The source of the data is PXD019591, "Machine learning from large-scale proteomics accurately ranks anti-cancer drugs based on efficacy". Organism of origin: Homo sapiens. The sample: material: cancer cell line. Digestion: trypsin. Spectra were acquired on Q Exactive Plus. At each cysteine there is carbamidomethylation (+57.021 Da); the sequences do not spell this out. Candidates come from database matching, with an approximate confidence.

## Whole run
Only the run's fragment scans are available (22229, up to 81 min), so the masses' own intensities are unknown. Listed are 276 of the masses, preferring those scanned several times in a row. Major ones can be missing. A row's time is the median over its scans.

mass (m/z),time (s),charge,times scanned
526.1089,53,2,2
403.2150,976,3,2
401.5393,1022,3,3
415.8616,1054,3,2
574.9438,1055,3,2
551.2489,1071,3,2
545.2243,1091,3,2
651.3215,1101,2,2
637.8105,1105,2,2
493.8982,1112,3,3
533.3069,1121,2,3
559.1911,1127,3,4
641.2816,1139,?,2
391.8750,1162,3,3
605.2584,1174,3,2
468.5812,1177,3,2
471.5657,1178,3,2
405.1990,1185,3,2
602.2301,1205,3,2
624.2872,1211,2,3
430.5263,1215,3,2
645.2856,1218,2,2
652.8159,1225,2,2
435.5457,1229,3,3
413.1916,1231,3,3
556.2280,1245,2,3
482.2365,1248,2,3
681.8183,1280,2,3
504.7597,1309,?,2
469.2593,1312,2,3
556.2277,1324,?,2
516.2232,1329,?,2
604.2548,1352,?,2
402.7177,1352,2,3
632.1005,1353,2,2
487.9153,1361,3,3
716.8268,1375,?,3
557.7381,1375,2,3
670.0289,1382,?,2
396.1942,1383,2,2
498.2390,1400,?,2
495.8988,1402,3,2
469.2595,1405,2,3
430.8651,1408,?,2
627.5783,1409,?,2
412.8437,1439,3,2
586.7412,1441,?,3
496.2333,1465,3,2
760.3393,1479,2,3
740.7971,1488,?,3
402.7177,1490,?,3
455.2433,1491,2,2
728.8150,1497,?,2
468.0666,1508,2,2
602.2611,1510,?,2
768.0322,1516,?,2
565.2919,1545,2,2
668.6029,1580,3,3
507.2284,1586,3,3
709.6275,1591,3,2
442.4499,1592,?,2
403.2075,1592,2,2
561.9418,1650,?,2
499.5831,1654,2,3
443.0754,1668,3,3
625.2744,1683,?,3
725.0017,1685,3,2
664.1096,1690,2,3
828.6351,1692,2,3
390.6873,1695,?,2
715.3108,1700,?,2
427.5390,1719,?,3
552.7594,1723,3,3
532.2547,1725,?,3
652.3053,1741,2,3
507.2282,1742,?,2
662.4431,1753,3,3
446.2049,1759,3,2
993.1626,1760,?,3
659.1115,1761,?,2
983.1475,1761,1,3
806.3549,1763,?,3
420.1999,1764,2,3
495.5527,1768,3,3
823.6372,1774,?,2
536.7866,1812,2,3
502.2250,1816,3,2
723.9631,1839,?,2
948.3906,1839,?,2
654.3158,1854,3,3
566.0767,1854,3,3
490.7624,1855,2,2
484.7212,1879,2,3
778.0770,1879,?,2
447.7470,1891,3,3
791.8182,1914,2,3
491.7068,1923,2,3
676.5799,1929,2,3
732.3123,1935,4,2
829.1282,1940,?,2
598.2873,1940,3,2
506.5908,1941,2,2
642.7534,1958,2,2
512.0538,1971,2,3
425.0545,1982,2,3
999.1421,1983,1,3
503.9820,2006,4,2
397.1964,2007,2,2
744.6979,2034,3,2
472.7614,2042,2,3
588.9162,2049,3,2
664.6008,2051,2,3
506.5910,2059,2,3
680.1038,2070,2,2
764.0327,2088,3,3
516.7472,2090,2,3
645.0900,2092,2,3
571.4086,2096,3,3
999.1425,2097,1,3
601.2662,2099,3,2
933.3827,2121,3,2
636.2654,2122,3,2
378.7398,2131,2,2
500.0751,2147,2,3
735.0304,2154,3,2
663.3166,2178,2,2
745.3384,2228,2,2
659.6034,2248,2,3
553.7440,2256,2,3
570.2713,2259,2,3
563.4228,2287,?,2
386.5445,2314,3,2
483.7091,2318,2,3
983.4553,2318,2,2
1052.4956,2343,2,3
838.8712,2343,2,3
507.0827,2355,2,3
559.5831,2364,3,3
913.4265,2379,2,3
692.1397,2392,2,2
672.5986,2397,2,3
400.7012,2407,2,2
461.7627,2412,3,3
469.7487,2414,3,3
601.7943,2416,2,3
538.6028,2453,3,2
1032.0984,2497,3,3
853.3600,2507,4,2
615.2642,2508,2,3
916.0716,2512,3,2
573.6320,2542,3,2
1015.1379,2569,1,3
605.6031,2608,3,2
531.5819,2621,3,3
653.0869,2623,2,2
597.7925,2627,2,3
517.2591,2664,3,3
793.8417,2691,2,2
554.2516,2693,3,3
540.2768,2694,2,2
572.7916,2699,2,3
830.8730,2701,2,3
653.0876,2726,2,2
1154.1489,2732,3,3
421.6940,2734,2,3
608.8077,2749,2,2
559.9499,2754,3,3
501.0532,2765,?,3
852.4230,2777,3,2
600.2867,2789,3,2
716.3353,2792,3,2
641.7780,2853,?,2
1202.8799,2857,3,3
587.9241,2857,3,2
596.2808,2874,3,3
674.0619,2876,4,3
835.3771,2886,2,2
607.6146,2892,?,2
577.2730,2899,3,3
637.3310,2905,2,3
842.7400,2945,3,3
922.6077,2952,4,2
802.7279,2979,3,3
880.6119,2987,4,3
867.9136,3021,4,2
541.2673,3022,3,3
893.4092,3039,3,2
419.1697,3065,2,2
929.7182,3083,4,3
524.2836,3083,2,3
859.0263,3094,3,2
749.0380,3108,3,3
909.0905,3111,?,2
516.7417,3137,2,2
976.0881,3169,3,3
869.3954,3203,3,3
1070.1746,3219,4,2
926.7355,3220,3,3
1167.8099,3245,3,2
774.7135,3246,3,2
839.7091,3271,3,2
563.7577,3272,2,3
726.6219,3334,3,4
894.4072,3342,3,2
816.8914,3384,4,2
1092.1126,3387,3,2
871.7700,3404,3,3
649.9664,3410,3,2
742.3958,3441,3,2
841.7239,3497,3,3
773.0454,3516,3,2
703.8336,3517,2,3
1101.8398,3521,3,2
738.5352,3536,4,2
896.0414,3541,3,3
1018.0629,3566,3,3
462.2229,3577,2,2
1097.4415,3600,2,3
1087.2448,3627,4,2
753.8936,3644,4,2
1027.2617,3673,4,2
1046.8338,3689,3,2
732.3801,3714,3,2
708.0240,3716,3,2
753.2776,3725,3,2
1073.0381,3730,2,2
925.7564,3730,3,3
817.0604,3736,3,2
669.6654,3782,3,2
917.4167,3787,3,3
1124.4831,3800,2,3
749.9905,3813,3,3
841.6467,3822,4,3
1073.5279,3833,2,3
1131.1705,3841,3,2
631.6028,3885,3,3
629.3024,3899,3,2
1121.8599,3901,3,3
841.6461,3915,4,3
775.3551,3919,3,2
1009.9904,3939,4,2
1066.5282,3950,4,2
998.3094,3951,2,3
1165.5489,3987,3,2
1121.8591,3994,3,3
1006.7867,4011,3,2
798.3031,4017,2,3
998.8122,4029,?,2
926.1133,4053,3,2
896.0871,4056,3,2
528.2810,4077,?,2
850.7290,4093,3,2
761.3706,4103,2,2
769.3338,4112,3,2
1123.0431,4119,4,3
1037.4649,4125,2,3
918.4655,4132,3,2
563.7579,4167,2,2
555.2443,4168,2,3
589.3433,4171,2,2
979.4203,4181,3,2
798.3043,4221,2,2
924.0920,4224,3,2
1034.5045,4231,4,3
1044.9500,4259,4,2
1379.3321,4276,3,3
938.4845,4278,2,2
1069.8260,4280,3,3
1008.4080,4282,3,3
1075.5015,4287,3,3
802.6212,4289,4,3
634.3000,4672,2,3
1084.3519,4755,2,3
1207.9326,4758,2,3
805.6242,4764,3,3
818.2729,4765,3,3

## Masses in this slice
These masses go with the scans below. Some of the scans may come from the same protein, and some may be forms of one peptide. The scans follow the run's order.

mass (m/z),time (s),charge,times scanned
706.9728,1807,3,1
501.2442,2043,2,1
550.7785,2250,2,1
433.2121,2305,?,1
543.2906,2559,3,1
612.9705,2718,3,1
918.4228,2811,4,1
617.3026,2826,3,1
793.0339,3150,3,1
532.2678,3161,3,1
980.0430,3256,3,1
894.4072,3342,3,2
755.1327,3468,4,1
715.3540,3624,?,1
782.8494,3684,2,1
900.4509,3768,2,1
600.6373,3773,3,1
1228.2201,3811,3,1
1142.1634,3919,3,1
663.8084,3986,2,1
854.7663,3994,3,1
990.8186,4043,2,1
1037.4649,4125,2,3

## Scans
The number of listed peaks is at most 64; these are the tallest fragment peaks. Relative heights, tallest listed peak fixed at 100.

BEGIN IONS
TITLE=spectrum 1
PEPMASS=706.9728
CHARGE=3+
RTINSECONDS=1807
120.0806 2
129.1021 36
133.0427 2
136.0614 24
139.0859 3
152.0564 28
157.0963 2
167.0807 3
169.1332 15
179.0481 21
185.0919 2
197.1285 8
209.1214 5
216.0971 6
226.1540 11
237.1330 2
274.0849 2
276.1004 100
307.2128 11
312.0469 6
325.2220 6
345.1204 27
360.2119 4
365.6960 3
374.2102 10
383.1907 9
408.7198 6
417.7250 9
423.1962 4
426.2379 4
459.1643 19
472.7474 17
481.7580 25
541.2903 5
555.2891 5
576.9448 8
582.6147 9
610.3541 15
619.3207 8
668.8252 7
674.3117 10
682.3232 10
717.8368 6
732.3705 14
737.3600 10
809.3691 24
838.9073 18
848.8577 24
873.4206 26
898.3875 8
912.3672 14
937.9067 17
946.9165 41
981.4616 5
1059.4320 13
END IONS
Annotation: [(179.0481, "y1 +C"), (276.1004, "y2 +P"), (226.1540, "b2 +KP"), (325.2220, "b3 +V"), (610.3541, "b6 +GEV"), (374.2102, "b7^2 +H"), (417.7250, "b8^2 +S"), (481.7580, "b9^2 +Q"), (555.2891, "b10^2 +F"), (838.9073, "b16^2"), (345.1204, "y3-H3PO4"), (459.1643, "y4-H3PO4"), (912.3672, "y9-H3PO4"), (1059.4320, "y10-H3PO4"), (848.8577, "y16-H3PO4^2"), (898.3875, "y17-H3PO4^2"), (946.9165, "y18-H3PO4^2"), (307.2128, "b3-H2O"), (365.6960, "b7-NH3^2"), (408.7198, "b8-H2O^2"), (472.7474, "b9-H2O^2"), (737.3600, "b14-H2O^2"), (873.4206, "b17-H3PO4^2"), (674.3117, "prec-H3PO4^3"), (129.1021, "internal VG-CO"), (157.0963, "internal VG"), (169.1332, "internal PV-CO"), (197.1285, "internal PV"), (216.0971, "internal SQ"), (237.1330, "internal VH"), (383.1907, "internal PVGE"), (423.1962, "internal GEVH"), (619.3207, "internal PVGEVH"), (120.0806, "F immonium"), (133.0427, "C(cam) immonium")]
Ranking:
1) KPVGEVHSQFSTGHANS[Phospho]PC	95%
Source protein: Proliferation marker protein Ki-67 (MKI67, P46013)

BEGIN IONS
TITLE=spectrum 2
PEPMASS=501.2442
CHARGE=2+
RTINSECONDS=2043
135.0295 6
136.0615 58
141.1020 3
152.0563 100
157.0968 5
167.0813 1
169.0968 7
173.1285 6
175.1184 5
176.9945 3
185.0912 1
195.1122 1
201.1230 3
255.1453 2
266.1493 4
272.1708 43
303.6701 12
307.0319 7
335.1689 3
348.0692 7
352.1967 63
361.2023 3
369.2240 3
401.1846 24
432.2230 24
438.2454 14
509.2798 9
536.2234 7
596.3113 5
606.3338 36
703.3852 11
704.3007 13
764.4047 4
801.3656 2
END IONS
Annotation: [(175.1184, "y1 +R"), (272.1708, "y2 +P"), (536.2234, "y4 +PS[Phospho]"), (801.3656, "y7 +PPA"), (401.1846, "y7^2"), (201.1230, "b2 +IS"), (255.1453, "y2-NH3"), (438.2454, "y4-H3PO4"), (509.2798, "y5-H3PO4"), (606.3338, "y6-H3PO4"), (303.6701, "y6-H3PO4^2"), (703.3852, "y7-H3PO4"), (352.1967, "y7-H3PO4^2"), (173.1285, "a2"), (141.1020, "internal PA-CO"), (157.0968, "internal SP-CO"), (167.0813, "internal SP-H2O"), (169.0968, "internal PA"), (185.0912, "internal SP"), (195.1122, "internal PP"), (266.1493, "internal PPA")]
Ranking:
1) ISPPAPS[Phospho]PR	99%
Source protein: Proliferation marker protein Ki-67 (MKI67, P46013)

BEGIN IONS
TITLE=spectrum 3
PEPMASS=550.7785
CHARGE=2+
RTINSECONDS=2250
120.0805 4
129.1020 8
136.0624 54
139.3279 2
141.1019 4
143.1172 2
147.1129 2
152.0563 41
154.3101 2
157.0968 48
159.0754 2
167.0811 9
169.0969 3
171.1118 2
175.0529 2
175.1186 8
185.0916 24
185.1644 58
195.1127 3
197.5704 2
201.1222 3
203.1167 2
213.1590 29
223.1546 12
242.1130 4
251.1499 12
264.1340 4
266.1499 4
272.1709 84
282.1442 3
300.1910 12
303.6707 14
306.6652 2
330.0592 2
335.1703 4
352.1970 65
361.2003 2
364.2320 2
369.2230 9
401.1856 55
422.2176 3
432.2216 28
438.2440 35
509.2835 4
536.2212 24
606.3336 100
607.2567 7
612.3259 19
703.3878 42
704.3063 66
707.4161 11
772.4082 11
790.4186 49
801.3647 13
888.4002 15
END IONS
Compared with scan 2, this peptide measures about 99.07 Da heavier. Shared peaks include scan 2's y1, y2, y4, y7 and y7^2. Moved by the same mass: that scan's b2 to 300.1910 (b3 here).
Annotation: [(175.1186, "y1 +R"), (272.1709, "y2 +P"), (536.2212, "y4 +PS[Phospho]"), (607.2567, "y5 +A"), (704.3063, "y6 +P"), (801.3647, "y7 +P"), (401.1856, "y7^2"), (888.4002, "y8 +S"), (213.1590, "b2 +VI"), (300.1910, "b3 +S"), (438.2440, "y4-H3PO4"), (509.2835, "y5-H3PO4"), (606.3336, "y6-H3PO4"), (303.6707, "y6-H3PO4^2"), (703.3878, "y7-H3PO4"), (352.1970, "y7-H3PO4^2"), (790.4186, "y8-H3PO4"), (185.1644, "a2"), (141.1019, "internal PA-CO"), (157.0968, "internal SP-CO"), (167.0811, "internal SP-H2O"), (169.0969, "internal PA"), (185.0916, "internal SP"), (195.1127, "internal PP"), (201.1222, "internal IS"), (264.1340, "internal SPP-H2O"), (266.1499, "internal PPA"), (282.1442, "internal SPP")]
Ranking:
1) VISPPAPS[Phospho]PR	99%
Source protein: Proliferation marker protein Ki-67 (MKI67, P46013)

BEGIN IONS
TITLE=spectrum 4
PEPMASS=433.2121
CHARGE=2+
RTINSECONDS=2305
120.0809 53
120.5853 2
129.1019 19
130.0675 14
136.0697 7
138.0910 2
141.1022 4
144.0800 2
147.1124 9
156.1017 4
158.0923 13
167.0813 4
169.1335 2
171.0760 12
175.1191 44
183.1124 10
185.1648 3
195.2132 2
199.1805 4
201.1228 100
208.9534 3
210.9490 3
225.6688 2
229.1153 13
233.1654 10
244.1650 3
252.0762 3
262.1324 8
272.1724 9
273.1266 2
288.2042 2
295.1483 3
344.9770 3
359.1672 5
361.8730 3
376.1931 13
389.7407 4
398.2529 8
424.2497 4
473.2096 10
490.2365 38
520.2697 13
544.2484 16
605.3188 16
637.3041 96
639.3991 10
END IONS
Annotation: [(175.1191, "y1 +R"), (637.3041, "y5"), (229.1153, "b2 +DL"), (376.1931, "b3 +F"), (490.2365, "b4 +N"), (158.0923, "y1-NH3"), (359.1672, "y3-NH3"), (473.2096, "b4-NH3"), (201.1228, "a2"), (120.0809, "F immonium")]
Ranking:
1) DLFNNSR	85%
2) another sequence or form	15%
Source protein: Nucleus accumbens-associated protein 1 (NACC1, Q96RE7)

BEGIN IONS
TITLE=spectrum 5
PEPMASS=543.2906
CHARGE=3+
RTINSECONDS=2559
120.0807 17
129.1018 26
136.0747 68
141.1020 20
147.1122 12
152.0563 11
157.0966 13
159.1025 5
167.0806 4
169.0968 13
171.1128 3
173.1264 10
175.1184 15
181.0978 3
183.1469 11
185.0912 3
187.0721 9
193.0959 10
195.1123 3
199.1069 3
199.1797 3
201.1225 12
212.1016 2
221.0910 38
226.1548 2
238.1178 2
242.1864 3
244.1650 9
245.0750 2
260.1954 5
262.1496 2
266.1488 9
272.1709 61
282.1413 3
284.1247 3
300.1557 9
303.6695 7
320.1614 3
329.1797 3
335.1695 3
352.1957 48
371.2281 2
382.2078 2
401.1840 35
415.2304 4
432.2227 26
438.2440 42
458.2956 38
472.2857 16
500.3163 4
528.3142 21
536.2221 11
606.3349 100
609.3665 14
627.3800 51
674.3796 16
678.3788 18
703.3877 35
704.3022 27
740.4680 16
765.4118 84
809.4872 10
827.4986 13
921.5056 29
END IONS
Against scan 3, the neutral mass is about 527.31 Da heavier. Recurring here: that scan's y1, y2, y4, y6 and y7^2. Shifted by that mass: that scan's b2 to 740.4680 (b7 here), b3 to 827.4986 (b8 here).
Annotation: [(175.1184, "y1 +R"), (272.1709, "y2 +P"), (536.2221, "y4 +PS[Phospho]"), (704.3022, "y6 +PA"), (401.1840, "y7^2 +P"), (415.2304, "b4"), (528.3142, "b5 +L"), (627.3800, "b6 +V"), (740.4680, "b7 +I"), (827.4986, "b8 +S"), (438.2440, "y4-H3PO4"), (606.3349, "y6-H3PO4"), (303.6695, "y6-H3PO4^2"), (703.3877, "y7-H3PO4"), (352.1957, "y7-H3PO4^2"), (609.3665, "b6-H2O"), (809.4872, "b8-H2O"), (678.3788, "b14-H3PO4^2"), (500.3163, "a5"), (141.1020, "internal PA-CO"), (157.0966, "internal SP-CO"), (167.0806, "internal SP-H2O"), (169.0968, "internal PA"), (173.1264, "internal SL-CO"), (185.0912, "internal SP"), (195.1123, "internal PP"), (201.1225, "internal SL"), (266.1488, "internal PPA"), (329.1797, "internal QSL")]
Ranking:
1) KAQSLVISPPAPS[Phospho]PR	99%
Source protein: Proliferation marker protein Ki-67 (MKI67, P46013)

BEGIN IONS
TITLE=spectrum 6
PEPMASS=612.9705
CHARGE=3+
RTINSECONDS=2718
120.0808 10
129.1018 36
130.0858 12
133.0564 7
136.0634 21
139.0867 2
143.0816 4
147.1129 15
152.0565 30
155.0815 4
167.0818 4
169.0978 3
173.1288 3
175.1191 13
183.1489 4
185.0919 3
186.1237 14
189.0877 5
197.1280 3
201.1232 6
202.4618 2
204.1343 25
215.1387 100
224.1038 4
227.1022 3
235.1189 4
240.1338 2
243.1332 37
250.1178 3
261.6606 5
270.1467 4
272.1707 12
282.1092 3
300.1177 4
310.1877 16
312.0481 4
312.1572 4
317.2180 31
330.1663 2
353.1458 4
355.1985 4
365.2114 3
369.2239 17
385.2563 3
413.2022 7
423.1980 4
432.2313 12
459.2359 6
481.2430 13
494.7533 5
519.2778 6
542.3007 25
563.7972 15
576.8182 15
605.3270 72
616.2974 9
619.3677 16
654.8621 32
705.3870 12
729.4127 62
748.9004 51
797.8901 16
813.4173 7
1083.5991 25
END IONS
Annotation: [(147.1129, "y1 +K"), (204.1343, "y2 +G"), (317.2180, "y3 +L"), (519.2778, "y5 +SD"), (729.4127, "y7 +PL"), (365.2114, "y7^2"), (1083.5991, "y10 +PEK"), (542.3007, "y10^2"), (797.8901, "y15^2"), (243.1332, "b2 +LE"), (330.1663, "b3 +S"), (129.1018, "y1-H2O"), (130.0858, "y1-NH3"), (186.1237, "y2-H2O"), (576.8182, "y11-H3PO4^2"), (605.3270, "y12-H3PO4^2"), (654.8621, "y13-H3PO4^2"), (705.3870, "y14-H3PO4^2"), (748.9004, "y15-H3PO4^2"), (813.4173, "y16-H3PO4^2"), (312.1572, "b3-H2O"), (413.2022, "b4-H2O"), (215.1387, "a2"), (173.1288, "internal TV-CO"), (189.0877, "internal ST"), (201.1232, "internal TV"), (227.1022, "internal PE"), (355.1985, "internal PEK")]
Ranking:
1) LESTVGS[Phospho]PEKPLSDLGK	99%
Source protein: Histone acetyltransferase KAT8 (KAT8, Q9H7Z6)

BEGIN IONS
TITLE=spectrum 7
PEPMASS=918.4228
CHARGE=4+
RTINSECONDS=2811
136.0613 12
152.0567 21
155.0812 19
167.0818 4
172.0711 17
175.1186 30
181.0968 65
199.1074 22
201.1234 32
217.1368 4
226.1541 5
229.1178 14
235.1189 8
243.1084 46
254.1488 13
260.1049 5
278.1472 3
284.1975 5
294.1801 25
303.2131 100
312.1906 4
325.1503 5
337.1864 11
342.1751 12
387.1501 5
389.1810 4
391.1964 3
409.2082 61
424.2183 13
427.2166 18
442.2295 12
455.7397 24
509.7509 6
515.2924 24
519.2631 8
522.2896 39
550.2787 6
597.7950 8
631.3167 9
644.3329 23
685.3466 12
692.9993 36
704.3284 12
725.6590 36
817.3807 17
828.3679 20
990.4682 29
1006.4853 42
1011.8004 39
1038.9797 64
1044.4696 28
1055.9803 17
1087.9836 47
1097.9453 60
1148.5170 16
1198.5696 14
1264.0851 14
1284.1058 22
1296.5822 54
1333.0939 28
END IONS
Annotation: [(175.1186, "y1 +R"), (303.2131, "y2 +K"), (644.3329, "y5 +PED"), (817.3807, "y13^2"), (1087.9836, "y18^2"), (725.6590, "y18^3"), (1044.4696, "y28^3"), (229.1178, "b2 +DL"), (427.2166, "b4 +PT"), (990.4682, "y17-H3PO4^2"), (1055.9803, "y18-CH4SO^2"), (1296.5822, "y23-H3PO4^2"), (409.2082, "b4-H2O"), (522.2896, "b5-H2O"), (201.1234, "a2"), (155.0812, "internal PG"), (181.0968, "internal PT-H2O"), (199.1074, "internal PT"), (254.1488, "internal PGV"), (294.1801, "internal LPT-H2O"), (312.1906, "internal LPT"), (387.1501, "internal PSSD"), (442.2295, "internal PGVTS")]
Ranking:
1) DLPTIPGVTSPSSDEPPM[Oxidation]EASQSHLRNS[Phospho]PEDKR	60%
2) DLPTIPGVTSPSSDEPPM[Oxidation]EASQS[Phospho]HLRNSPEDKR	15%
3) DLPTIPGVTSPSSDEPPM[Oxidation]EAS[Phospho]QSHLRNSPEDKR	15%
Source protein: Eukaryotic translation initiation factor 4E-binding protein 1 (EIF4EBP1, Q13541)

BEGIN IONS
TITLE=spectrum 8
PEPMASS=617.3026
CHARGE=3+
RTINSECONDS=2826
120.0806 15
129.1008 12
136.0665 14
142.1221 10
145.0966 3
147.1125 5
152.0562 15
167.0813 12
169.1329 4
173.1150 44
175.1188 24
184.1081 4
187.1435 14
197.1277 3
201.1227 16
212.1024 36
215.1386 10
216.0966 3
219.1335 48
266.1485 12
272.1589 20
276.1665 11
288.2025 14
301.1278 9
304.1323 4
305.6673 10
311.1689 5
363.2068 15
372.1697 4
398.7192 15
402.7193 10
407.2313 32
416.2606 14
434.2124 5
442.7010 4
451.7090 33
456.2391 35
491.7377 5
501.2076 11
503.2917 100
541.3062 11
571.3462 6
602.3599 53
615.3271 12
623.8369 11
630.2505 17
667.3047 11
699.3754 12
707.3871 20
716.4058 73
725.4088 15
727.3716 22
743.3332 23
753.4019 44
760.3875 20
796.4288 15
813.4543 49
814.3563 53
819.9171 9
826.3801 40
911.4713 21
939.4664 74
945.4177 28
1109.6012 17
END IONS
Annotation: [(175.1188, "y1 +R"), (288.2025, "y2 +L"), (416.2606, "y3 +Q"), (503.2917, "y4 +S"), (602.3599, "y5 +V"), (716.4058, "y6 +N"), (813.4543, "y7 +P"), (407.2313, "y7^2"), (215.1386, "b2 +LT"), (699.3754, "y6-NH3"), (796.4288, "y7-NH3"), (398.7192, "y7-NH3^2"), (1109.6012, "y11-H3PO4"), (623.8369, "y12-H3PO4^2"), (819.9171, "y15-H3PO4^2"), (197.1277, "b2-H2O"), (826.3801, "b8-H3PO4"), (939.4664, "b9-H3PO4"), (187.1435, "a2"), (184.1081, "internal PN-CO"), (212.1024, "internal PN"), (216.0966, "internal SQ"), (301.1278, "internal YH"), (311.1689, "internal PNV")]
Ranking:
1) LTQYHGGS[Phospho]LPNVSQLR	99%
Source protein: CREB-regulated transcription coactivator 3 (CRTC3, Q6UUV7)

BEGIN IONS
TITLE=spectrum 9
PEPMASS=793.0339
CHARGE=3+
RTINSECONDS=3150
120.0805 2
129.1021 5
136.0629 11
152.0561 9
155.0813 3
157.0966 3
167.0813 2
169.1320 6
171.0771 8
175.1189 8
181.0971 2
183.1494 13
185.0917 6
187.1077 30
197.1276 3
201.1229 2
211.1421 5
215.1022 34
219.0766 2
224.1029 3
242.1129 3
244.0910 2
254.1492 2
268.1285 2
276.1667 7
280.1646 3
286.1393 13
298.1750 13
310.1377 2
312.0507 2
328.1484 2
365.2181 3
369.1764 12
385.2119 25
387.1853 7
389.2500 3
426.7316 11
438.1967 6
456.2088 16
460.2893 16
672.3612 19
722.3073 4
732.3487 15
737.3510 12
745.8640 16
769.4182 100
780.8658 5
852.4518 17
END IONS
Annotation: [(175.1189, "y1 +R"), (276.1667, "y2 +T"), (389.2500, "y3 +L"), (460.2893, "y4 +A"), (672.3612, "y6 +PD"), (769.4182, "y7 +P"), (385.2119, "y7^2"), (215.1022, "b2 +DV"), (286.1393, "b3 +A"), (387.1853, "b4 +T"), (852.4518, "y8-H3PO4"), (426.7316, "y8-H3PO4^2"), (268.1285, "b3-H2O"), (369.1764, "b4-H2O"), (456.2088, "b5-H2O"), (187.1077, "a2"), (157.0966, "internal SP-CO"), (167.0813, "internal SP-H2O"), (183.1494, "internal PI-CO"), (185.0917, "internal SP"), (201.1229, "internal IS"), (211.1421, "internal PI"), (244.0910, "internal EN"), (280.1646, "internal SPI-H2O"), (298.1750, "internal SPI"), (310.1377, "internal PPD"), (328.1484, "internal PTE")]
Ranking:
1) DVATSPISPTENNTT[Phospho]PPDALTR	80%
2) DVATSPIS[Phospho]PTENNTTPPDALTR	5%
3) another sequence or form	15%
Source protein: Serine/threonine-protein kinase PAK 1 (PAK1, Q13153)

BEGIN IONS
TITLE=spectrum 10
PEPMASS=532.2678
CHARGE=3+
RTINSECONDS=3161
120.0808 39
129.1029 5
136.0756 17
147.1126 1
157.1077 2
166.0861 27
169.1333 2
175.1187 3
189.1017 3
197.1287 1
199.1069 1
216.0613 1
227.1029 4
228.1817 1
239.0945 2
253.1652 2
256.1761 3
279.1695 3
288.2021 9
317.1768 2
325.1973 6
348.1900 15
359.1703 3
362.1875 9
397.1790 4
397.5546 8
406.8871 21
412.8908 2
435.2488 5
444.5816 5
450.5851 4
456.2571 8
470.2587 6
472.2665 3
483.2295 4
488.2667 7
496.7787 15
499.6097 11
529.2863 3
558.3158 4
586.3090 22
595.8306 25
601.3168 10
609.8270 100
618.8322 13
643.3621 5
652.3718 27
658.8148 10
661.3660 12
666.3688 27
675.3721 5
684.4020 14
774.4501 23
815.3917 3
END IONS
Annotation: [(166.0861, "y1 +F"), (279.1695, "y2 +L"), (661.3660, "y5 +RPE"), (774.4501, "y6 +L"), (456.2571, "y7^2 +H"), (256.1761, "b2 +RV"), (658.8148, "b11^2"), (120.0808, "b2-NH3^2"), (325.1973, "b3-H3PO4"), (472.2665, "b4-H3PO4"), (529.2863, "b5-H3PO4"), (586.3090, "b6-H3PO4"), (362.1875, "b7-H3PO4^2"), (496.7787, "b9-H3PO4^2"), (609.8270, "b11-H3PO4^2"), (666.3688, "b12-H3PO4^2"), (228.1817, "a2"), (499.6097, "prec-H3PO4^3"), (199.1069, "internal PE-CO"), (227.1029, "internal PE")]
Ranking:
1) RVS[Phospho]FGGHLRPELF	99%
Source protein: Proliferation marker protein Ki-67 (MKI67, P46013)

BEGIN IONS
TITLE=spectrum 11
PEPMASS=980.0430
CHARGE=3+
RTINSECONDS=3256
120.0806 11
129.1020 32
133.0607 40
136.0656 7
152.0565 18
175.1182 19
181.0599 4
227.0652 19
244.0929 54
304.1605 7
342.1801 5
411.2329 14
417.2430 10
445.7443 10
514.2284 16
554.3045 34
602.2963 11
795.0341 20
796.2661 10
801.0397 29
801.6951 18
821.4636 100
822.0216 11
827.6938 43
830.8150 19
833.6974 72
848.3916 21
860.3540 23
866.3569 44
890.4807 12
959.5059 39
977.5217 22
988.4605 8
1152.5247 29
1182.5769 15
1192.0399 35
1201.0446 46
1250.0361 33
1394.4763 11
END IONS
Annotation: [(175.1182, "y1 +R"), (304.1605, "y2 +E"), (417.2430, "y3 +L"), (554.3045, "y4 +H"), (821.4636, "y7 +PGI"), (411.2329, "y7^2"), (988.4605, "y8 +S[Phospho]"), (602.2963, "y10^2 +KS"), (244.0929, "b2 +DQ"), (890.4807, "y8-H3PO4"), (445.7443, "y8-H3PO4^2"), (977.5217, "y9-H3PO4"), (227.0652, "b2-NH3"), (342.1801, "internal PPF"), (514.2284, "internal PPFGD"), (120.0806, "F immonium")]
Ranking:
1) DQPPFGDS[Phospho]DDS[Phospho]VEADKSS[Phospho]PGIHLER	75%
2) another sequence or form	25%
Source protein: Mediator of DNA damage checkpoint protein 1 (MDC1, Q14676), if the peptide is right

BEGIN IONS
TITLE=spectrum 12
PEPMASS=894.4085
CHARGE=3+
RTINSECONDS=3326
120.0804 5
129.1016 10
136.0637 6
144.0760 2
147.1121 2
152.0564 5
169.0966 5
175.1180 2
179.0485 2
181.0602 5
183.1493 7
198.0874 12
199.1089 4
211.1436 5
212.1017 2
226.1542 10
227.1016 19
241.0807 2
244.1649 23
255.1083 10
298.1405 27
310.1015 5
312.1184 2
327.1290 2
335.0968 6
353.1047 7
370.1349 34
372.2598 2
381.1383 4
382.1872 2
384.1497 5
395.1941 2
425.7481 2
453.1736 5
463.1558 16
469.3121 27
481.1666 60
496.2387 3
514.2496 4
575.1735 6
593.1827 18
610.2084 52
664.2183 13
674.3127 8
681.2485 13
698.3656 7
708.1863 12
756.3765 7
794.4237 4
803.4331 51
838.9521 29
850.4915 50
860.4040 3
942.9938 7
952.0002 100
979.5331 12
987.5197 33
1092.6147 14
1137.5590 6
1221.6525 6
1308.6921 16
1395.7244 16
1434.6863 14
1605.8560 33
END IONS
Annotation: [(147.1121, "y1 +K"), (244.1649, "y2 +P"), (372.2598, "y3 +K"), (469.3121, "y4 +P"), (850.4915, "y7 +PFH"), (425.7481, "y7^2"), (979.5331, "y8 +E"), (1092.6147, "y9 +L"), (1221.6525, "y10 +E"), (1308.6921, "y11 +S"), (1395.7244, "y12 +S"), (698.3656, "y12^2"), (1605.8560, "y14 +PL"), (803.4331, "y14^2"), (838.9521, "y15^2 +A"), (952.0002, "y17^2 +PE"), (987.5197, "y18^2 +A"), (708.1863, "b6"), (129.1016, "y1-H2O"), (226.1542, "y2-H2O"), (794.4237, "y14-H2O^2"), (942.9938, "y17-H2O^2"), (353.1047, "b4-H3PO4"), (481.1666, "b5-H3PO4"), (610.2084, "b6-H3PO4"), (681.2485, "b7-H3PO4"), (169.0966, "internal AP"), (183.1493, "internal PL-CO"), (199.1089, "internal PE-CO"), (211.1436, "internal PL"), (227.1016, "internal PE"), (298.1405, "internal EAP"), (382.1872, "internal PFH"), (395.1941, "internal PEAP"), (514.2496, "internal PLSSE"), (120.0804, "F immonium")]
Ranking:
1) [Gln->pyro-Glu]-QDGS[Phospho]QEAPEAPLSSELEPFHPKPK	99%
Source protein: Mediator of DNA damage checkpoint protein 1 (MDC1, Q14676)

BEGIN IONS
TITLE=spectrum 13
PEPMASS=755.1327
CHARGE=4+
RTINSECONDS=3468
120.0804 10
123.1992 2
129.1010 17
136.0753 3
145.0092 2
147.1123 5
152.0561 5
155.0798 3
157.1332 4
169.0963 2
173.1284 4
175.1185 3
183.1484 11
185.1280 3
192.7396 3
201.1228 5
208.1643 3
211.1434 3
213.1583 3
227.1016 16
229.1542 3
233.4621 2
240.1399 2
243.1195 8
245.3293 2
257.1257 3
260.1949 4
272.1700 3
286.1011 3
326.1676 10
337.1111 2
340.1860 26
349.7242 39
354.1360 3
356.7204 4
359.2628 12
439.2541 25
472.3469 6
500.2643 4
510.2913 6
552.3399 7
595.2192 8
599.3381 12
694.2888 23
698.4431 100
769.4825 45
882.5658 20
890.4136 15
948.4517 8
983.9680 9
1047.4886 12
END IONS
Annotation: [(147.1123, "y1 +K"), (260.1949, "y2 +I"), (359.2628, "y3 +V"), (472.3469, "y4 +I"), (698.4431, "y6 +PE"), (349.7242, "y6^2"), (769.4825, "y7 +A"), (882.5658, "y8 +L"), (500.2643, "b4"), (599.3381, "b5 +V"), (356.7204, "b6^2 +L"), (129.1010, "y1-H2O"), (948.4517, "b18-H3PO4^2"), (983.9680, "b19-H3PO4^2"), (157.1332, "internal AL-CO"), (169.0963, "internal AP"), (185.1280, "internal AL"), (213.1583, "internal VL"), (227.1016, "internal PE"), (257.1257, "internal QQ"), (340.1860, "internal PEI"), (439.2541, "internal PEIV"), (552.3399, "internal PEIVI")]
Ranking:
1) IKEEVLS[Phospho]ESEAENQQAGAAALAPEIVIK	50%
2) IKEEVLSES[Phospho]EAENQQAGAAALAPEIVIK	40%
Source protein: Anaphase-promoting complex subunit 4 (ANAPC4, Q9UJX5)

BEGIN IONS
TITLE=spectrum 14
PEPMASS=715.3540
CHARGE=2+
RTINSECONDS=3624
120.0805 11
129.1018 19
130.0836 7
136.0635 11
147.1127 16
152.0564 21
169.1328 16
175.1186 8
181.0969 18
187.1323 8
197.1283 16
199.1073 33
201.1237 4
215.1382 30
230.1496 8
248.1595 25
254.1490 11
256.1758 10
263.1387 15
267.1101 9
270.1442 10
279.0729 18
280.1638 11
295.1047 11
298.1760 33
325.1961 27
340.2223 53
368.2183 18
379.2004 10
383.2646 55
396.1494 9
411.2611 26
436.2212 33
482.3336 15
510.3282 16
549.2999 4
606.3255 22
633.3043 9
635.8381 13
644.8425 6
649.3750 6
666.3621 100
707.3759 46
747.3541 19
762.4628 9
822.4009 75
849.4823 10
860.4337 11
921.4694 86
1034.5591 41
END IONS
Annotation: [(147.1127, "y1 +K"), (248.1595, "y2 +T"), (379.2004, "y3 +M"), (436.2212, "y4 +G"), (549.2999, "y5 +I"), (606.3255, "y6 +G"), (707.3759, "y7 +T"), (822.4009, "y8 +D"), (921.4694, "y9 +V"), (1034.5591, "y10 +I"), (295.1047, "b2 +T[Phospho]L"), (396.1494, "b3 +T"), (129.1018, "y1-H2O"), (230.1496, "y2-H2O"), (197.1283, "b2-H3PO4"), (298.1760, "b3-H3PO4"), (411.2611, "b4-H3PO4"), (510.3282, "b5-H3PO4"), (267.1101, "a2"), (666.3621, "prec-H3PO4^2"), (215.1382, "internal LT")]
Ranking:
1) T[Phospho]LTIVDTGIGMTK	80%
2) TLT[Phospho]IVDTGIGMTK	10%
3) TLT[Phospho]LVDTGIGMTK	10%
Source protein: Heat shock protein HSP 90-beta (HSP90AB1, P08238) (or a close relative)

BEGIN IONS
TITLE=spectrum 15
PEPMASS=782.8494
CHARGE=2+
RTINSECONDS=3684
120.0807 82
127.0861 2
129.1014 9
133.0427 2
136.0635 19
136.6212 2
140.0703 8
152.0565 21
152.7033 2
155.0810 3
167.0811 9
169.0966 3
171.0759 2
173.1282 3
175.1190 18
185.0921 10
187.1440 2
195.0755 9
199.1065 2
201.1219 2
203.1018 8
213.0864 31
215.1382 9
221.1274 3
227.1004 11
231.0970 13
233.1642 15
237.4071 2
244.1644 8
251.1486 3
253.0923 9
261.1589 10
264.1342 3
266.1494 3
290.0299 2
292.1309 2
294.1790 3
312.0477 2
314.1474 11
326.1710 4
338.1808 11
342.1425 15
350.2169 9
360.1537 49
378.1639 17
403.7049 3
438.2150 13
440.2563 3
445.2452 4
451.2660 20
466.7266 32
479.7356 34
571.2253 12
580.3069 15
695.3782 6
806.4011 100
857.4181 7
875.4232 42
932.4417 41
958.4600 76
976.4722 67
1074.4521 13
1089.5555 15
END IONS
Annotation: [(175.1190, "y1 +R"), (338.1808, "y2 +Y"), (451.2660, "y3 +L"), (580.3069, "y4 +E"), (806.4011, "y6 +PE"), (403.7049, "y6^2"), (1074.4521, "y8 +TS[Phospho]"), (231.0970, "b2 +ET"), (378.1639, "b3 +F"), (875.4232, "y7-H3PO4"), (438.2150, "y7-H3PO4^2"), (976.4722, "y8-H3PO4"), (1089.5555, "y9-H3PO4"), (213.0864, "b2-H2O"), (360.1537, "b3-H2O"), (203.1018, "a2"), (187.1440, "internal LT-CO"), (199.1065, "internal PE-CO"), (215.1382, "internal LT"), (227.1004, "internal PE"), (233.1642, "internal FL-CO"), (261.1589, "internal FL"), (120.0807, "F immonium")]
Ranking:
1) ETFLTS[Phospho]PEELYR	99%
Source protein: Activator of 90 kDa heat shock protein ATPase homolog 1 (AHSA1, O95433)

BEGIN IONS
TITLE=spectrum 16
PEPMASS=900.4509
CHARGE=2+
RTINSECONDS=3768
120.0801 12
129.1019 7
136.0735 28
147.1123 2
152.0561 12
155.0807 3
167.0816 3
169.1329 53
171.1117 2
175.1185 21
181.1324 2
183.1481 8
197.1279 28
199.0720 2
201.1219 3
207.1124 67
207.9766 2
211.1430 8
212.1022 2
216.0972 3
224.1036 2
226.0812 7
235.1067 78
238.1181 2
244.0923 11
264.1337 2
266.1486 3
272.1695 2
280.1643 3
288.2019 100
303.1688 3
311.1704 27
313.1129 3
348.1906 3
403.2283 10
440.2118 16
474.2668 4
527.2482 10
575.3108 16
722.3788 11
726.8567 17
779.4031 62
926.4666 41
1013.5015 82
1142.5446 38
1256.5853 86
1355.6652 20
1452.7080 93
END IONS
Annotation: [(175.1185, "y1 +R"), (288.2019, "y2 +L"), (403.2283, "y3 +D"), (474.2668, "y4 +A"), (575.3108, "y5 +T"), (722.3788, "y6 +F"), (779.4031, "y7 +G"), (926.4666, "y8 +F"), (1013.5015, "y9 +S"), (1142.5446, "y10 +E"), (1256.5853, "y11 +N"), (1355.6652, "y12 +V"), (1452.7080, "y13 +P"), (726.8567, "y13^2"), (235.1067, "b2 +AY"), (348.1906, "b3 +L"), (207.1124, "a2"), (169.1329, "internal PV-CO"), (183.1481, "internal LP-CO"), (197.1279, "internal PV"), (211.1430, "internal LP"), (216.0972, "internal NE-CO"), (226.0812, "internal NE-H2O"), (244.0923, "internal NE"), (311.1704, "internal PVN"), (440.2118, "internal PVNE"), (527.2482, "internal PVNES"), (120.0801, "F immonium"), (136.0735, "Y immonium")]
Ranking:
1) AYLPVNESFGFTADLR	99%
Source protein: Elongation factor 2 (EEF2, P13639)

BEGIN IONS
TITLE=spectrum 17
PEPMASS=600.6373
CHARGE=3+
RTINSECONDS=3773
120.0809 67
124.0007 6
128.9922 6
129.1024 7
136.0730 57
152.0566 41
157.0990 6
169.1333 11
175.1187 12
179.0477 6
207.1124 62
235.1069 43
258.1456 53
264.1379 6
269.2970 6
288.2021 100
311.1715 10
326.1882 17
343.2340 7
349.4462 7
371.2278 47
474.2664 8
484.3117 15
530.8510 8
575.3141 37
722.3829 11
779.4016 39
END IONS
Same neutral mass as scan 16, in a different charge state and at about the same time. Recurring here: that scan's b2, y1, y2, y4, y5, y6 and y7.
Annotation: [(175.1187, "y1 +R"), (288.2021, "y2 +L"), (474.2664, "y4 +AD"), (575.3141, "y5 +T"), (722.3829, "y6 +F"), (779.4016, "y7 +G"), (235.1069, "b2 +AY"), (207.1124, "a2"), (311.1715, "internal PVN"), (120.0809, "F immonium"), (136.0730, "Y immonium")]
Ranking:
1) AYLPVNESFGFTADLR	90%
Source protein: Elongation factor 2 (EEF2, P13639)

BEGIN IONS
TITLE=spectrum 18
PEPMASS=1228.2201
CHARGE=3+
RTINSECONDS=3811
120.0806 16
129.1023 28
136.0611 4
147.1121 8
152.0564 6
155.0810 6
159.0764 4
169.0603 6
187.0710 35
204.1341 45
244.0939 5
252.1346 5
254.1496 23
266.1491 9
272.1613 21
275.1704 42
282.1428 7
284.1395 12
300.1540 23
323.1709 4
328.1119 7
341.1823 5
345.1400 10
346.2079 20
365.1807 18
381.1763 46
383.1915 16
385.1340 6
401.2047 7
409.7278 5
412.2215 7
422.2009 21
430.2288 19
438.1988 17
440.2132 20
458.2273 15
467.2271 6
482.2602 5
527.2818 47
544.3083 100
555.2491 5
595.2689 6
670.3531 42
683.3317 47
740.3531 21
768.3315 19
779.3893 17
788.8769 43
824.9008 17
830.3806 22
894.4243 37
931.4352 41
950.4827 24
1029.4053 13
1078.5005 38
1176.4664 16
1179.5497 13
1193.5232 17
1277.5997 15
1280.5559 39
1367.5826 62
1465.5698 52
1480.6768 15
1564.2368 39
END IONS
Annotation: [(147.1121, "y1 +K"), (204.1341, "y2 +G"), (275.1704, "y3 +A"), (346.2079, "y4 +A"), (544.3083, "y6 +PT"), (768.3315, "y8 +GS[Phospho]"), (1029.4053, "y10 +TC"), (1176.4664, "y11 +F"), (1465.5698, "y14 +SSD"), (187.0710, "b2 +EG"), (300.1540, "b3 +I"), (401.2047, "b4 +T"), (458.2273, "b5 +G"), (129.1023, "y1-H2O"), (430.2288, "y5-NH3"), (527.2818, "y6-NH3"), (670.3531, "y8-H3PO4"), (830.3806, "y9-H3PO4"), (931.4352, "y10-H3PO4"), (1078.5005, "y11-H3PO4"), (1193.5232, "y12-H3PO4"), (1280.5559, "y13-H3PO4"), (1367.5826, "y14-H3PO4"), (1480.6768, "y15-H3PO4"), (1564.2368, "y32-H3PO4^2"), (169.0603, "b2-H2O"), (282.1428, "b3-H2O"), (383.1915, "b4-H2O"), (440.2132, "b5-H2O"), (894.4243, "b19-H2O^2"), (159.0764, "a2"), (272.1613, "a3"), (155.0810, "internal GP"), (252.1346, "internal GPP"), (266.1491, "internal PPA"), (323.1709, "internal GPPA"), (328.1119, "internal PDD"), (341.1823, "internal PTAA"), (381.1763, "internal PPAD"), (385.1340, "internal GPDD"), (595.2689, "internal PIGPDD"), (120.0806, "F immonium")]
Ranking:
1) EGITGPPADSSKPIGPDDAIDALSSDFTCGS[Phospho]PTAAGK	90%
Source protein: Calpastatin (CAST, P20810)

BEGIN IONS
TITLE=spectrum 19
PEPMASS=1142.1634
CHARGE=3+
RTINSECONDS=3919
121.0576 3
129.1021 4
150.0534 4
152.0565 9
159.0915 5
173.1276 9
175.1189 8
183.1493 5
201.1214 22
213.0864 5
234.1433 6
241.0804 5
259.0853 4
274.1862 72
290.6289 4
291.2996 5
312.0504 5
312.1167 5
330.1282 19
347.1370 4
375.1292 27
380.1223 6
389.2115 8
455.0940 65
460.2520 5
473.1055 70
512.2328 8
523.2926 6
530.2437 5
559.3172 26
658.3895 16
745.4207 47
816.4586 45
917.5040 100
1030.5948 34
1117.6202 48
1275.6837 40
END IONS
Annotation: [(175.1189, "y1 +R"), (274.1862, "y2 +V"), (389.2115, "y3 +D"), (460.2520, "y4 +A"), (559.3172, "y5 +V"), (658.3895, "y6 +V"), (745.4207, "y7 +S"), (816.4586, "y8 +A"), (917.5040, "y9 +T"), (1030.5948, "y10 +L"), (1117.6202, "y11 +S"), (1275.6837, "y13 +GT"), (201.1214, "b2 +SL"), (530.2437, "b5 +EEA"), (512.2328, "b5-H2O"), (173.1276, "a2"), (312.1167, "internal EEA-H2O"), (330.1282, "internal EEA"), (159.0915, "W immonium")]
Ranking:
1) SLEEAWPLHGDCET[Phospho]DAEEGTSLTASVVADVR	85%
2) another sequence or form	15%
Source protein: Mediator of DNA damage checkpoint protein 1 (MDC1, Q14676)

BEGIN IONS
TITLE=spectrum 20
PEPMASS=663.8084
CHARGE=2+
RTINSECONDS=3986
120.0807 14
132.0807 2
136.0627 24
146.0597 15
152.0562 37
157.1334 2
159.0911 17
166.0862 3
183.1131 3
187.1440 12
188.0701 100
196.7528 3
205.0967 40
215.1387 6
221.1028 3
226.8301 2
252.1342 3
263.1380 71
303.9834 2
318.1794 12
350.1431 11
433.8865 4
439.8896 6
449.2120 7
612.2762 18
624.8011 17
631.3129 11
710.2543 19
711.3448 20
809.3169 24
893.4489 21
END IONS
Annotation: [(205.0967, "y1 +W"), (318.1794, "y2 +L"), (263.1380, "b2 +VY"), (710.2543, "b5 +T[Phospho]HE"), (809.3169, "b6 +V"), (612.2762, "b5-H3PO4"), (711.3448, "b6-H3PO4"), (187.1440, "internal TL-CO"), (215.1387, "internal TL"), (159.0911, "W immonium")]
Ranking:
1) VYT[Phospho]HEVVTLW	99%
Source protein: Cyclin-dependent kinase 1 (CDK1, P06493)

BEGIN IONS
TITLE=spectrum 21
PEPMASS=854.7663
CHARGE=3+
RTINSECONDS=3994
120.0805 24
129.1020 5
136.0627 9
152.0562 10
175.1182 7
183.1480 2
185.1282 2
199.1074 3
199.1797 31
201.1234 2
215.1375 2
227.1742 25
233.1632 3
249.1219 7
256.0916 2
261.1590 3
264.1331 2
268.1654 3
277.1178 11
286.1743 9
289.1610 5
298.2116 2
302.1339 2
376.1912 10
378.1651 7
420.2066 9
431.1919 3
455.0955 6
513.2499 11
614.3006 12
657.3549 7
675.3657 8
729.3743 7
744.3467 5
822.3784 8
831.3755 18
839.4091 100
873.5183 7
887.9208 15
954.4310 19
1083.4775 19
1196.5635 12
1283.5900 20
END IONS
Annotation: [(175.1182, "y1 +R"), (289.1610, "y2 +N"), (376.1912, "y3 +S"), (513.2499, "y4 +H"), (614.3006, "y5 +T"), (839.4091, "y7 +PQ"), (420.2066, "y7^2"), (954.4310, "y8 +D"), (1083.4775, "y9 +E"), (1196.5635, "y10 +L"), (1283.5900, "y11 +S"), (744.3467, "y13^2 +GF"), (831.3755, "y15^2 +SS"), (887.9208, "y16^2 +L"), (227.1742, "b2 +LL"), (675.3657, "b6"), (822.3784, "y7-NH3"), (657.3549, "b6-H2O"), (199.1797, "a2"), (185.1282, "internal AL"), (201.1234, "internal LS"), (233.1632, "internal LF-CO"), (249.1219, "internal FE-CO"), (261.1590, "internal LF"), (268.1654, "internal TAL-H2O"), (277.1178, "internal FE"), (286.1743, "internal TAL"), (298.2116, "internal ALL"), (302.1339, "internal ETA"), (378.1651, "internal FET"), (120.0805, "F immonium")]
Ranking:
1) LLFETALLSSGFSLEDPQTHSNR	99%
Source protein: Heat shock protein HSP 90-beta (HSP90AB1, P08238)

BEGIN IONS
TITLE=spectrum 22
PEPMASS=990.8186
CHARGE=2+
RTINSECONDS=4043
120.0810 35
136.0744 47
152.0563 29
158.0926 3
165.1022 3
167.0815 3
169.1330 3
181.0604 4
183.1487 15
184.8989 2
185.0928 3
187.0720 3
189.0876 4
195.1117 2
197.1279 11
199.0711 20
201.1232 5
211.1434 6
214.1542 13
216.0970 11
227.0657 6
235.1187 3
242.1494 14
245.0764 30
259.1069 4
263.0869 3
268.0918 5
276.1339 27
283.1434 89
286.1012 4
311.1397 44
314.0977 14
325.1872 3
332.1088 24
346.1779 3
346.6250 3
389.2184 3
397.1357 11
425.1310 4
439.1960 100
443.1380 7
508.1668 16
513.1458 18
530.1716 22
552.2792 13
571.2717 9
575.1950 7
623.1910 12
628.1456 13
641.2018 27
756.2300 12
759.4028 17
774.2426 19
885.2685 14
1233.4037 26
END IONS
Annotation: [(263.0869, "y2 +ED"), (311.1397, "b2 +YF"), (439.1960, "b3 +Q"), (552.2792, "b4 +I"), (245.0764, "y2-H2O"), (332.1088, "y3-H3PO4"), (628.1456, "y5-H3PO4"), (283.1434, "a2"), (201.1232, "internal IS"), (214.1542, "internal QI-CO"), (216.0970, "internal SQ"), (242.1494, "internal QI"), (276.1339, "internal FQ"), (389.2184, "internal FQI"), (120.0810, "F immonium"), (136.0744, "Y immonium")]
Ranking:
1) YFQISQDEDES[Phospho]ES[Phospho]ED	60%
2) YFQIS[Phospho]QDEDESES[Phospho]ED	25%
3) YFQIS[Phospho]QDEDES[Phospho]ESED	5%
Source protein: Ribosomal protein eL22-like (RPL22L1, Q6P5R6)

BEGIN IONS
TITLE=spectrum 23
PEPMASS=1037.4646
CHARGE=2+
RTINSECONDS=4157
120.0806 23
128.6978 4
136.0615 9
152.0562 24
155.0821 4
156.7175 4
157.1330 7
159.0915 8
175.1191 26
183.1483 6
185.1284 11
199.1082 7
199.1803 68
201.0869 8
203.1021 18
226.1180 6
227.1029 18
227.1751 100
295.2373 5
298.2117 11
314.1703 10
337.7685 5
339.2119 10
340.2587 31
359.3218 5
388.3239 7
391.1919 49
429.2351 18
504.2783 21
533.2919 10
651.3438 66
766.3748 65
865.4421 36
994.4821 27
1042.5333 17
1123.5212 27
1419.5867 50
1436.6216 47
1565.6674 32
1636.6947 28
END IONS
Annotation: [(175.1191, "y1 +R"), (391.1919, "y3 +SE"), (504.2783, "y4 +L"), (651.3438, "y5 +F"), (766.3748, "y6 +D"), (865.4421, "y7 +V"), (994.4821, "y8 +E"), (1123.5212, "y9 +E"), (227.1751, "b2 +LL"), (340.2587, "b3 +L"), (1436.6216, "y12-H3PO4"), (1565.6674, "y13-H3PO4"), (1636.6947, "y14-H3PO4"), (199.1803, "a2"), (157.1330, "internal LA-CO"), (185.1284, "internal LA"), (201.0869, "internal AE"), (298.2117, "internal LLA"), (314.1703, "internal LAE"), (120.0806, "F immonium")]
Ranking:
1) LLLAEDS[Phospho]EEEVDFLSER	99%
Source protein: Mediator of DNA damage checkpoint protein 1 (MDC1, Q14676)

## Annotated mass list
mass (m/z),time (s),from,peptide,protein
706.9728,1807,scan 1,KPVGEVHSQFSTGHANS[Phospho]PC,MKI67
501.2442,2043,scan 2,ISPPAPS[Phospho]PR,MKI67
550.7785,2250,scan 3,VISPPAPS[Phospho]PR,MKI67
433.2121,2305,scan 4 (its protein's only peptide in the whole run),DLFNNSR,NACC1 (rests on one peptide)
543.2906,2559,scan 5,KAQSLVISPPAPS[Phospho]PR,MKI67
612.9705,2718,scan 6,LESTVGS[Phospho]PEKPLSDLGK,KAT8
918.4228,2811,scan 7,DLPTIPGVTSPSSDEPPM[Oxidation]EASQSHLRNS[Phospho]PEDKR (site uncertain),EIF4EBP1
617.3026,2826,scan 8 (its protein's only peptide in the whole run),LTQYHGGS[Phospho]LPNVSQLR,CRTC3 (rests on one peptide)
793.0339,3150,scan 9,DVATSPISPTENNTT[Phospho]PPDALTR (site uncertain),PAK1
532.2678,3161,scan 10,RVS[Phospho]FGGHLRPELF,MKI67
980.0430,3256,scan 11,DQPPFGDS[Phospho]DDS[Phospho]VEADKSS[Phospho]PGIHLER (uncertain),"MDC1, if the peptide is right"
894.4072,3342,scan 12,[Gln->pyro-Glu]-QDGS[Phospho]QEAPEAPLSSELEPFHPKPK,MDC1
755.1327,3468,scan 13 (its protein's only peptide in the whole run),IKEEVLS[Phospho]ESEAENQQAGAAALAPEIVIK (site uncertain),ANAPC4 (rests on one peptide)
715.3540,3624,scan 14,T[Phospho]LTIVDTGIGMTK (site uncertain),HSP90AB1 (or a close relative)
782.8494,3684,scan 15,ETFLTS[Phospho]PEELYR,AHSA1
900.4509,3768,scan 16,AYLPVNESFGFTADLR,EEF2
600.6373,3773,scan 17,AYLPVNESFGFTADLR,EEF2
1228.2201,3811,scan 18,EGITGPPADSSKPIGPDDAIDALSSDFTCGS[Phospho]PTAAGK,CAST
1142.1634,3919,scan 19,SLEEAWPLHGDCET[Phospho]DAEEGTSLTASVVADVR,MDC1
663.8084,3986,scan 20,VYT[Phospho]HEVVTLW,CDK1
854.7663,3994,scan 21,LLFETALLSSGFSLEDPQTHSNR,HSP90AB1
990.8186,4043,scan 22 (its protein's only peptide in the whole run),YFQISQDEDES[Phospho]ES[Phospho]ED (site uncertain),RPL22L1 (rests on one peptide)
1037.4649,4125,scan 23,LLLAEDS[Phospho]EEEVDFLSER,MDC1

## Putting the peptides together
- Scans 1, 2, 3, 5 and 10: 5 peptides of Proliferation marker protein Ki-67 (MKI67, P46013). These scans cover residues 505-517, 572-586 and 697-715 of its 3256 residues.
- Scans 12, 19 and 23: 3 peptides of Mediator of DNA damage checkpoint protein 1 (MDC1, Q14676). These scans cover residues 162-178, 566-596 and 1083-1106 of its 2089 residues. Scan 11 may belong here too.
- Scans 14 and 21: 2 peptides of Heat shock protein HSP 90-beta (HSP90AB1, P08238). These scans cover residues 83-95 and 657-679 of its 724 residues. 1 of the peptides could also come from a close relative.